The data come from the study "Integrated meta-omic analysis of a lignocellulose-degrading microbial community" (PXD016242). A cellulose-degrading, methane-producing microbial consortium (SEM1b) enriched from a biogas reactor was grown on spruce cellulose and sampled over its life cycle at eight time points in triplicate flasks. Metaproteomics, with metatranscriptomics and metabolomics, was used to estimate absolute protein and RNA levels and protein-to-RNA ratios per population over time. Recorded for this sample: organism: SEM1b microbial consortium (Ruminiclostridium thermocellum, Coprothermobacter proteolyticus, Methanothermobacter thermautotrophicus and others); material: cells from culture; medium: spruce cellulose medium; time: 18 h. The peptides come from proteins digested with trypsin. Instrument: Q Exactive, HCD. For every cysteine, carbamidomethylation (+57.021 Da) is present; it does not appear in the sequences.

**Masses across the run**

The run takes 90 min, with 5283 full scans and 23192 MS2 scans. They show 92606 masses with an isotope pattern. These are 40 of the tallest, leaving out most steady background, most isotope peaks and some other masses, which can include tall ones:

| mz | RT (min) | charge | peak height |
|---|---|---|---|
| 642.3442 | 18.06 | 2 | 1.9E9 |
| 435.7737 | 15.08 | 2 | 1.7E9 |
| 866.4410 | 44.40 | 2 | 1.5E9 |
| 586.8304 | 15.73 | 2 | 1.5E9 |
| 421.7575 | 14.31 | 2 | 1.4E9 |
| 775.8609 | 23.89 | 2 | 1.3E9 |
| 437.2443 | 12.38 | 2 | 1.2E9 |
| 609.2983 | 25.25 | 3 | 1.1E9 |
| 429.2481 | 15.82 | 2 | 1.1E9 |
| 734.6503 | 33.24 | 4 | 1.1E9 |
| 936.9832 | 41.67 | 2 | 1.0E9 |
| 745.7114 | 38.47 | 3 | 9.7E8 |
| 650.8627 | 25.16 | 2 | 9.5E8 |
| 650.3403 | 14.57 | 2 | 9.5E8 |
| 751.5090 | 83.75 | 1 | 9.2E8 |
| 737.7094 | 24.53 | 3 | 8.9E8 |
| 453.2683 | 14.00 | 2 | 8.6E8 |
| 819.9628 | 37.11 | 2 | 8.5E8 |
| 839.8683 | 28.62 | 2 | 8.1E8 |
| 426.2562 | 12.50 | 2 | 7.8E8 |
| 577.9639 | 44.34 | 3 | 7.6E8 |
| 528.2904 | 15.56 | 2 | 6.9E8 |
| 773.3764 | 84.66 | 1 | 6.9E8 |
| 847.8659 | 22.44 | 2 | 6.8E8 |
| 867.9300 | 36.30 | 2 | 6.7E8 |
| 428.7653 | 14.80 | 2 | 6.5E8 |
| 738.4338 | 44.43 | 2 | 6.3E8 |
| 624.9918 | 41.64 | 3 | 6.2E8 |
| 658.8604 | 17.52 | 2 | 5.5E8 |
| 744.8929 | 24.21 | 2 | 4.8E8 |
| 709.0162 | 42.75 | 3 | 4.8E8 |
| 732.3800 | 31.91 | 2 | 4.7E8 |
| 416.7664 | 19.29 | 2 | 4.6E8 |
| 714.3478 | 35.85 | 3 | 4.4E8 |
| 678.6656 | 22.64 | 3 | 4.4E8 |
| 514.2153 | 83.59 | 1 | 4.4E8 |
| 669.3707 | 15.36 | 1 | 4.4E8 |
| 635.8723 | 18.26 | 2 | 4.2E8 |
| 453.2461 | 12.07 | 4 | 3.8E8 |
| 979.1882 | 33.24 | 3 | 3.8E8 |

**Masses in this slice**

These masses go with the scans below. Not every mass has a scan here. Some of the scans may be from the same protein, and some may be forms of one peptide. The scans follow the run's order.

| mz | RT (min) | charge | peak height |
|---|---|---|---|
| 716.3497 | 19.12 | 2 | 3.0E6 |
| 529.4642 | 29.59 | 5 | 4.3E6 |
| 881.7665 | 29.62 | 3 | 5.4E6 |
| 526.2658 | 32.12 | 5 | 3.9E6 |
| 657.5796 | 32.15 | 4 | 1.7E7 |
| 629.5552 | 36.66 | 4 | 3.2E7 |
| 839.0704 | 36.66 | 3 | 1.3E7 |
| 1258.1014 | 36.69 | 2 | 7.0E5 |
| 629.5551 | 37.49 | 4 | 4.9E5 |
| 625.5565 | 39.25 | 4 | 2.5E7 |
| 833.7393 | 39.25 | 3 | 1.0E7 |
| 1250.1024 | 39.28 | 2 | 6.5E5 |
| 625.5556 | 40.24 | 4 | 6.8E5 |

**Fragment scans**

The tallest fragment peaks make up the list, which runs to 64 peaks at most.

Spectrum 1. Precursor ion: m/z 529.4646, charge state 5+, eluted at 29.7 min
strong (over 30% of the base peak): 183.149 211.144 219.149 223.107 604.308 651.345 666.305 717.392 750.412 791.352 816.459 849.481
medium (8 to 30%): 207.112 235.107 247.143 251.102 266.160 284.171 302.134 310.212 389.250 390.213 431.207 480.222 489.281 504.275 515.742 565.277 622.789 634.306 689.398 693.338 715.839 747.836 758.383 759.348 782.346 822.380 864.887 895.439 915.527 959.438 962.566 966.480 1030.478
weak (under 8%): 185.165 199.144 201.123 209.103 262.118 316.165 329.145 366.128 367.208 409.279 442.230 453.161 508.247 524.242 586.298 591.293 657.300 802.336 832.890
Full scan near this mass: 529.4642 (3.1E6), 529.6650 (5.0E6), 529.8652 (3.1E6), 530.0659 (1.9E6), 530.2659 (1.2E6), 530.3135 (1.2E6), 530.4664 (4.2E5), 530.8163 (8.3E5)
Leading candidate: KFNVDLVVFSYSDVAHEYVM[Oxidation]HK - 0.99
Annotated peaks: [(284.171, "y2"), (431.207, "y3"), (693.338, "y5"), (822.380, "y6"), (959.438, "y7"), (480.222, "y7++"), (1030.478, "y8"), (515.742, "y8++"), (565.277, "y9++"), (622.789, "y10++"), (666.305, "y11++"), (747.836, "y12++"), (791.352, "y13++"), (864.887, "y14++"), (390.213, "b3"), (489.281, "b4"), (604.308, "b5"), (717.392, "b6"), (816.459, "b7"), (915.527, "b8"), (266.160, "y2-H2O"), (367.208, "y3-CH4SO"), (758.383, "y6-CH4SO"), (895.439, "y7-CH4SO"), (966.480, "y8-CH4SO"), (634.306, "y11-CH4SO++"), (657.300, "y11-H2O++"), (715.839, "y12-CH4SO++"), (759.348, "y13-CH4SO++"), (782.346, "y13-H2O++"), (832.890, "y14-CH4SO++"), (586.298, "b5-H2O"), (689.398, "a6"), (302.134, "internal-SDV"), (329.145, "internal-NVD"), (366.128, "internal-YSD"), (442.230, "internal-NVDL"), (453.161, "internal-SYSD")]

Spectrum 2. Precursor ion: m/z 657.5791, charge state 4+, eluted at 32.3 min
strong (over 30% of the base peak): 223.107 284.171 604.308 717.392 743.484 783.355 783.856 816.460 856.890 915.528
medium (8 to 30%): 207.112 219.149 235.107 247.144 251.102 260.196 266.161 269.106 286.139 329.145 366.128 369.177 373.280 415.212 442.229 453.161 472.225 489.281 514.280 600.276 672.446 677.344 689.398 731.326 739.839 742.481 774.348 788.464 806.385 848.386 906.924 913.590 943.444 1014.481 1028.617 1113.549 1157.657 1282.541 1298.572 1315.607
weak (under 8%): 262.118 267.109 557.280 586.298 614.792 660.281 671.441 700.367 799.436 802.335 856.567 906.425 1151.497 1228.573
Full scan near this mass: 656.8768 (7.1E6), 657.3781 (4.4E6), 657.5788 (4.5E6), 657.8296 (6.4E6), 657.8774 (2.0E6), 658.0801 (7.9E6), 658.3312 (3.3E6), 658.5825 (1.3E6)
Compared with scan 1, this peptide measures about 16.00 Da lighter. Shared peaks include that scan's b4, b5, b6, b7, b8 and y2. Moved by the same mass, divided by the ion's charge: that scan's y3 to 415.212, y5 to 677.344, y6 to 806.385, y7 to 943.444, y7++ to 472.225.
Leading candidate: KFNVDLVVFSYSDVAHEYVMHK - 0.99
Annotated peaks: [(284.171, "y2"), (415.212, "y3"), (514.280, "y4"), (677.344, "y5"), (806.385, "y6"), (943.444, "y7"), (472.225, "y7++"), (1014.481, "y8"), (1113.549, "y9"), (557.280, "y9++"), (1228.573, "y10"), (614.792, "y10++"), (1315.607, "y11"), (739.839, "y12++"), (783.355, "y13++"), (856.890, "y14++"), (906.425, "y15++"), (489.281, "b4"), (604.308, "b5"), (717.392, "b6"), (816.460, "b7"), (915.528, "b8"), (700.367, "b12++"), (266.161, "y2-H2O"), (1298.572, "y11-NH3"), (731.326, "y12-NH3++"), (774.348, "y13-H2O++"), (586.298, "b5-H2O"), (799.436, "b7-NH3"), (689.398, "a6"), (788.464, "a7"), (207.112, "internal-FS-CO"), (219.149, "internal-VF-CO"), (223.107, "internal-SY-CO"), (235.107, "internal-FS"), (247.144, "internal-VF"), (251.102, "internal-SY"), (262.118, "internal-FN"), (267.109, "internal-HE"), (269.106, "internal-MH"), (329.145, "internal-NVD"), (366.128, "internal-YSD"), (442.229, "internal-NVDL"), (453.161, "internal-SYSD"), (783.856, "y13++ 13C"), (906.924, "y15++ 13C")]
Another precursor seems to contribute: GVEDGIANAILIK (2+, m/z 656.88): y2 260.196, b3 286.139, y3 373.280, y6 671.441, y7 742.481

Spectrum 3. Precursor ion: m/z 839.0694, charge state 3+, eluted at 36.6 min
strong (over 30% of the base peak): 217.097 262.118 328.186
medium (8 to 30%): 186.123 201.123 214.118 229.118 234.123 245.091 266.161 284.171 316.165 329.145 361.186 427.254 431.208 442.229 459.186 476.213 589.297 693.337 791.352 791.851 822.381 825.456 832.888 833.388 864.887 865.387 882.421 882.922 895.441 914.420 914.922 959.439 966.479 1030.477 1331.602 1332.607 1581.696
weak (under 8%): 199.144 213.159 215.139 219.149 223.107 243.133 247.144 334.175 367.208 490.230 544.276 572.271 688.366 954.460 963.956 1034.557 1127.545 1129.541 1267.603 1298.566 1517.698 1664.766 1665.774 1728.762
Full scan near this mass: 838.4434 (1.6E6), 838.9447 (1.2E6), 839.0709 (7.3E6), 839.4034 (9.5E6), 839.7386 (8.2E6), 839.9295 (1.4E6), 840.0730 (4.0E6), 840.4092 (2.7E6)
Against scan 1, this peptide measures about 128.10 Da lighter. Recurring here: that scan's y2, y3, y5, y6, y7, y8, y13++ and y14++. Shifted by that mass: scan 1's b3 to 262.118 (b2 here), b4 to 361.186 (b3 here), b5 to 476.213 (b4 here), b6 to 589.297 (b5 here), b7 to 688.366 (b6 here).
Leading candidate: FNVDLVVFSYSDVAHEYVM[Oxidation]HK - 0.99
Annotated peaks: [(284.171, "y2"), (431.208, "y3"), (693.337, "y5"), (822.381, "y6"), (959.439, "y7"), (1030.477, "y8"), (1129.541, "y9"), (1331.602, "y11"), (1581.696, "y13"), (791.352, "y13++"), (1728.762, "y14"), (864.887, "y14++"), (914.420, "y15++"), (963.956, "y16++"), (1127.545, "y19++"), (262.118, "b2"), (361.186, "b3"), (476.213, "b4"), (589.297, "b5"), (688.366, "b6"), (266.161, "y2-H2O"), (367.208, "y3-CH4SO"), (895.441, "y7-CH4SO"), (966.479, "y8-CH4SO"), (1267.603, "y11-CH4SO"), (1517.698, "y13-CH4SO"), (1664.766, "y14-CH4SO"), (832.888, "y14-CH4SO++"), (882.421, "y15-CH4SO++"), (245.091, "b2-NH3"), (459.186, "b4-NH3"), (572.271, "b5-NH3"), (234.123, "a2"), (833.388, "prec-NH3+++"), (186.123, "internal-NV-CO"), (199.144, "internal-VV"), (201.123, "internal-DL-CO"), (213.159, "internal-LV"), (214.118, "internal-NV"), (219.149, "internal-VF-CO"), (229.118, "internal-DL"), (247.144, "internal-VF"), (316.165, "internal-VFS-H2O"), (328.186, "internal-VDL"), (329.145, "internal-NVD"), (334.175, "internal-VFS"), (427.254, "internal-VDLV"), (442.229, "internal-NVDL"), (791.851, "y13++ 13C"), (865.387, "y14++ 13C"), (882.922, "y15-CH4SO++ 13C"), (914.922, "y15++ 13C"), (1332.607, "y11 13C"), (1665.774, "y14-CH4SO 13C")]

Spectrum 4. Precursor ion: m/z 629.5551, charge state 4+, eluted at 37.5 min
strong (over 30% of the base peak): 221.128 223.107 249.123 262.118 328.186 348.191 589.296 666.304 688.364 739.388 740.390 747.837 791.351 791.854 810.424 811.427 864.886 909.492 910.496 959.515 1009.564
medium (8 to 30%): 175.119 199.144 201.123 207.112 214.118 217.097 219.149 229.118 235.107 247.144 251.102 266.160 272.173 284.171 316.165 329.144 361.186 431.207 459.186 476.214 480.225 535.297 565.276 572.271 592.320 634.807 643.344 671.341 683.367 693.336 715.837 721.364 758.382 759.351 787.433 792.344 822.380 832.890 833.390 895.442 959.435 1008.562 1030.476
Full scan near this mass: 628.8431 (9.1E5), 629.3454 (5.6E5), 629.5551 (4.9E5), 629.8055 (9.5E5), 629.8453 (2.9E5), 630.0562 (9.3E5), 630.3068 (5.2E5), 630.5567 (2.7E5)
The same neutral mass as scan 3, in a different charge state. Recurring here: that scan's y2, y3, y5, y6, y7, y8, y13++ and y14++.
Leading candidate: FNVDLVVFSYSDVAHEYVM[Oxidation]HK - 0.99
Annotated peaks: [(284.171, "y2"), (431.207, "y3"), (693.336, "y5"), (822.380, "y6"), (959.435, "y7"), (480.225, "y7++"), (1030.476, "y8"), (565.276, "y9++"), (666.304, "y11++"), (747.837, "y12++"), (791.351, "y13++"), (864.886, "y14++"), (262.118, "b2"), (361.186, "b3"), (476.214, "b4"), (589.296, "b5"), (688.364, "b6"), (787.433, "b7"), (266.160, "y2-H2O"), (758.382, "y6-CH4SO"), (895.442, "y7-CH4SO"), (715.837, "y12-CH4SO++"), (759.351, "y13-CH4SO++"), (832.890, "y14-CH4SO++"), (459.186, "b4-NH3"), (572.271, "b5-NH3"), (671.341, "b6-NH3"), (328.186, "internal-VDL"), (329.144, "internal-NVD"), (791.854, "y13++ 13C"), (833.390, "y14-CH4SO++ 13C")]

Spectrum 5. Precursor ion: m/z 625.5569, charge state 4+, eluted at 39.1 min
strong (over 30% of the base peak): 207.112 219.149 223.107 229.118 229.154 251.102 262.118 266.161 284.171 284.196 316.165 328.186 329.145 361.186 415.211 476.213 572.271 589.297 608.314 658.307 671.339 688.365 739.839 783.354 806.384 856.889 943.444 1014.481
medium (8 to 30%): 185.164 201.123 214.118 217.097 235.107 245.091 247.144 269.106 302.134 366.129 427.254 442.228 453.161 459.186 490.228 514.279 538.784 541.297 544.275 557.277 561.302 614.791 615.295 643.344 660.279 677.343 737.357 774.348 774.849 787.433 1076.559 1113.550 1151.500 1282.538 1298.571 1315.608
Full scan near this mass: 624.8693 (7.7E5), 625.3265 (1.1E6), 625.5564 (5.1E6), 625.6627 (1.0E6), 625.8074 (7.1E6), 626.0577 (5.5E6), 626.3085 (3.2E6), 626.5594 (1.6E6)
Relative to scan 3, the neutral mass is about 15.99 Da lighter. Recurring here: that scan's b2, b3, b4, b5, b6 and y2. Moved by the same mass: scan 3's y3 to 415.211, y5 to 677.343, y6 to 806.384, y7 to 943.444, y8 to 1014.481.
Leading candidate: FNVDLVVFSYSDVAHEYVMHK - 0.99
Annotated peaks: [(284.171, "y2"), (415.211, "y3"), (514.279, "y4"), (677.343, "y5"), (806.384, "y6"), (943.444, "y7"), (1014.481, "y8"), (1113.550, "y9"), (557.277, "y9++"), (614.791, "y10++"), (1315.608, "y11"), (658.307, "y11++"), (739.839, "y12++"), (783.354, "y13++"), (856.889, "y14++"), (262.118, "b2"), (361.186, "b3"), (476.213, "b4"), (589.297, "b5"), (688.365, "b6"), (787.433, "b7"), (266.161, "y2-H2O"), (1298.571, "y11-NH3"), (774.348, "y13-H2O++"), (774.849, "y13-NH3++"), (245.091, "b2-NH3"), (459.186, "b4-NH3"), (572.271, "b5-NH3"), (671.339, "b6-NH3"), (561.302, "a5"), (201.123, "internal-DL-CO"), (207.112, "internal-FS-CO"), (214.118, "internal-NV"), (217.097, "internal-FS-H2O"), (219.149, "internal-VF-CO"), (223.107, "internal-SY-CO"), (229.118, "internal-DL"), (235.107, "internal-FS"), (247.144, "internal-VF"), (251.102, "internal-SY"), (269.106, "internal-MH"), (302.134, "internal-SDV"), (328.186, "internal-VDL"), (329.145, "internal-NVD"), (366.129, "internal-YSD"), (427.254, "internal-VDLV"), (442.228, "internal-NVDL"), (453.161, "internal-SYSD"), (615.295, "y10++ 13C")]

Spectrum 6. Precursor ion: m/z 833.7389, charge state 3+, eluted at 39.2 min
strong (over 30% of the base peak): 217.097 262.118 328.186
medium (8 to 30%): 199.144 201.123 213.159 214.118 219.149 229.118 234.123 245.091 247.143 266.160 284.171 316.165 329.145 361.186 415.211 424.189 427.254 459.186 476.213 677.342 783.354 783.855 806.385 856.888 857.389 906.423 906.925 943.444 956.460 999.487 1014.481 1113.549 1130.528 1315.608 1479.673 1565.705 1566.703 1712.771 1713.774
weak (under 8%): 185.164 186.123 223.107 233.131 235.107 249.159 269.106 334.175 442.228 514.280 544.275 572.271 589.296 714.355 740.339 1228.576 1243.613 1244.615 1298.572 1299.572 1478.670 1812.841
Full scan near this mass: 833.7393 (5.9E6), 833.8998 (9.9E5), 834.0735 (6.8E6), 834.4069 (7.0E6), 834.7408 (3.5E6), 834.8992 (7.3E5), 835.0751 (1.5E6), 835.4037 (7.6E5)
The same neutral mass as scan 5, at another charge and at about the same time. Shared peaks include scan 5's y5, y6, y7, y8, y9, y11, y13++ and y14++.
Leading candidate: FNVDLVVFSYSDVAHEYVMHK - 0.99
Annotated peaks: [(284.171, "y2"), (415.211, "y3"), (514.280, "y4"), (677.342, "y5"), (806.385, "y6"), (943.444, "y7"), (1014.481, "y8"), (1113.549, "y9"), (1228.576, "y10"), (1315.608, "y11"), (1478.670, "y12"), (1565.705, "y13"), (783.354, "y13++"), (1712.771, "y14"), (856.888, "y14++"), (906.423, "y15++"), (262.118, "b2"), (361.186, "b3"), (476.213, "b4"), (589.296, "b5"), (266.160, "y2-H2O"), (1298.572, "y11-NH3"), (245.091, "b2-NH3"), (459.186, "b4-NH3"), (572.271, "b5-NH3"), (234.123, "a2"), (185.164, "internal-LV-CO"), (186.123, "internal-NV-CO"), (199.144, "internal-VV"), (201.123, "internal-DL-CO"), (213.159, "internal-LV"), (214.118, "internal-NV"), (217.097, "internal-FS-H2O"), (219.149, "internal-VF-CO"), (229.118, "internal-DL"), (235.107, "internal-FS"), (247.143, "internal-VF"), (269.106, "internal-MH"), (316.165, "internal-VFS-H2O"), (328.186, "internal-VDL"), (329.145, "internal-NVD"), (334.175, "internal-VFS"), (427.254, "internal-VDLV"), (442.228, "internal-NVDL"), (783.855, "y13++ 13C"), (857.389, "y14++ 13C"), (906.925, "y15++ 13C"), (1299.572, "y11-NH3 13C"), (1479.673, "y12 13C"), (1566.703, "y13 13C"), (1713.774, "y14 13C")]

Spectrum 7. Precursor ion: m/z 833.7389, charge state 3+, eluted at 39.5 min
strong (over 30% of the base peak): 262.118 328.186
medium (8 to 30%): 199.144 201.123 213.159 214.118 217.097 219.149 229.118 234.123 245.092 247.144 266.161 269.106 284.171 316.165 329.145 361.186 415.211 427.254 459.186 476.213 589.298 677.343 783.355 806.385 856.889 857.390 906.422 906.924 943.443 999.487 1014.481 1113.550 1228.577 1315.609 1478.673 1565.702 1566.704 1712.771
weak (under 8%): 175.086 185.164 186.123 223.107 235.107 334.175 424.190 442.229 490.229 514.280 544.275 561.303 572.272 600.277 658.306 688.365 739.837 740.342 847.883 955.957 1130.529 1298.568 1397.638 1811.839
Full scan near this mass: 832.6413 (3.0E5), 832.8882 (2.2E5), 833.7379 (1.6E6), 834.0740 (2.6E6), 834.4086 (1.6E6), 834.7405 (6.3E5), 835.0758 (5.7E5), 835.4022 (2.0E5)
Same precursor as scan 6 and at about the same time. Recurring here: that scan's y10, y11, y12, y13, y13++, y14, y14++ and y15++.
Leading candidate: FNVDLVVFSYSDVAHEYVMHK - 0.99
Annotated peaks: [(284.171, "y2"), (415.211, "y3"), (514.280, "y4"), (677.343, "y5"), (806.385, "y6"), (943.443, "y7"), (1014.481, "y8"), (1113.550, "y9"), (1228.577, "y10"), (1315.609, "y11"), (658.306, "y11++"), (1478.673, "y12"), (739.837, "y12++"), (1565.702, "y13"), (783.355, "y13++"), (1712.771, "y14"), (856.889, "y14++"), (1811.839, "y15"), (906.422, "y15++"), (955.957, "y16++"), (262.118, "b2"), (361.186, "b3"), (476.213, "b4"), (589.298, "b5"), (688.365, "b6"), (266.161, "y2-H2O"), (847.883, "y14-H2O++"), (245.092, "b2-NH3"), (459.186, "b4-NH3"), (572.272, "b5-NH3"), (234.123, "a2"), (561.303, "a5"), (185.164, "internal-LV-CO"), (186.123, "internal-NV-CO"), (199.144, "internal-VV"), (201.123, "internal-DL-CO"), (213.159, "internal-LV"), (214.118, "internal-NV"), (217.097, "internal-FS-H2O"), (219.149, "internal-VF-CO"), (229.118, "internal-DL"), (235.107, "internal-FS"), (247.144, "internal-VF"), (269.106, "internal-MH"), (316.165, "internal-VFS-H2O"), (328.186, "internal-VDL"), (329.145, "internal-NVD"), (334.175, "internal-VFS"), (427.254, "internal-VDLV"), (442.229, "internal-NVDL"), (740.342, "y12++ 13C"), (857.390, "y14++ 13C"), (906.924, "y15++ 13C"), (1566.704, "y13 13C")]

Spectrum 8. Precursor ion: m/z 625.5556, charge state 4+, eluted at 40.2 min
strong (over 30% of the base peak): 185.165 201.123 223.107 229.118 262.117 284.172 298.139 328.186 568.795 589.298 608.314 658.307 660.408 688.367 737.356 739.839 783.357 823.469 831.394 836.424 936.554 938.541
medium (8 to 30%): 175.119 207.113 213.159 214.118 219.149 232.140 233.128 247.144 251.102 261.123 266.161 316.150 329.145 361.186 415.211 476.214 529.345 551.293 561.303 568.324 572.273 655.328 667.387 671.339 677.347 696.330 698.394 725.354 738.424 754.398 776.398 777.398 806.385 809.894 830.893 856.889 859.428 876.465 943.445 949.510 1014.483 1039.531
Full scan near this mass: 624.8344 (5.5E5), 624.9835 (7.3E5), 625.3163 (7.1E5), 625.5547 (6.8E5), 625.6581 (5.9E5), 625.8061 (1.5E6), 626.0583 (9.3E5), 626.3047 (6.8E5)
Same neutral mass as scan 6, at another charge. Recurring here: that scan's y2, y3, y5, y6, y7, y8, y13++ and y14++.
Leading candidate: FNVDLVVFSYSDVAHEYVMHK - 0.99
Annotated peaks: [(284.172, "y2"), (415.211, "y3"), (677.347, "y5"), (806.385, "y6"), (943.445, "y7"), (1014.483, "y8"), (658.307, "y11++"), (739.839, "y12++"), (783.357, "y13++"), (856.889, "y14++"), (262.117, "b2"), (361.186, "b3"), (476.214, "b4"), (589.298, "b5"), (688.367, "b6"), (266.161, "y2-H2O"), (572.273, "b5-NH3"), (671.339, "b6-NH3"), (561.303, "a5"), (328.186, "internal-VDL"), (329.145, "internal-NVD")]

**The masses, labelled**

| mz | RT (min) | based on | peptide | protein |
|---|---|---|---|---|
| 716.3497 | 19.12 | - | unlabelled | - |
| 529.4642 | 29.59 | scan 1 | KFNVDLVVFSYSDVAHEYVM[Oxidation]HK | CobW/HypB/UreG nucleotide-binding domain-containing protein (B5Y9F3) |
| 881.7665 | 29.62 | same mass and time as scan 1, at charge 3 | KFNVDLVVFSYSDVAHEYVM[Oxidation]HK | CobW/HypB/UreG nucleotide-binding domain-containing protein (B5Y9F3) |
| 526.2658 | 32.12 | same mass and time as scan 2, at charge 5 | KFNVDLVVFSYSDVAHEYVMHK | CobW/HypB/UreG nucleotide-binding domain-containing protein (B5Y9F3) |
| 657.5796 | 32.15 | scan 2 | KFNVDLVVFSYSDVAHEYVMHK | CobW/HypB/UreG nucleotide-binding domain-containing protein (B5Y9F3) |
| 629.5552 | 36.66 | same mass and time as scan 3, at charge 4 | FNVDLVVFSYSDVAHEYVM[Oxidation]HK | CobW/HypB/UreG nucleotide-binding domain-containing protein (B5Y9F3) |
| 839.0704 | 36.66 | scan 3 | FNVDLVVFSYSDVAHEYVM[Oxidation]HK | CobW/HypB/UreG nucleotide-binding domain-containing protein (B5Y9F3) |
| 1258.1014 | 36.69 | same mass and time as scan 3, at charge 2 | FNVDLVVFSYSDVAHEYVM[Oxidation]HK | CobW/HypB/UreG nucleotide-binding domain-containing protein (B5Y9F3) |
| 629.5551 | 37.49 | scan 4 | FNVDLVVFSYSDVAHEYVM[Oxidation]HK | CobW/HypB/UreG nucleotide-binding domain-containing protein (B5Y9F3) |
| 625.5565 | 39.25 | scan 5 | FNVDLVVFSYSDVAHEYVMHK | CobW/HypB/UreG nucleotide-binding domain-containing protein (B5Y9F3) |
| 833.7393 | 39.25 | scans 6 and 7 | FNVDLVVFSYSDVAHEYVMHK | CobW/HypB/UreG nucleotide-binding domain-containing protein (B5Y9F3) |
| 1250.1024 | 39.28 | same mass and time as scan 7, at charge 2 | FNVDLVVFSYSDVAHEYVMHK | CobW/HypB/UreG nucleotide-binding domain-containing protein (B5Y9F3) |
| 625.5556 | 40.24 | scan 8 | FNVDLVVFSYSDVAHEYVMHK | CobW/HypB/UreG nucleotide-binding domain-containing protein (B5Y9F3) |

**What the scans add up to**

- Scans 1, 2, 3, 4, 5, 6, 7 and 8: 2 peptides of CobW/HypB/UreG nucleotide-binding domain-containing protein (COPRO5265_1089, B5Y9F3, Coprothermobacter proteolyticus). These scans cover residues 73-94 of its 438 residues.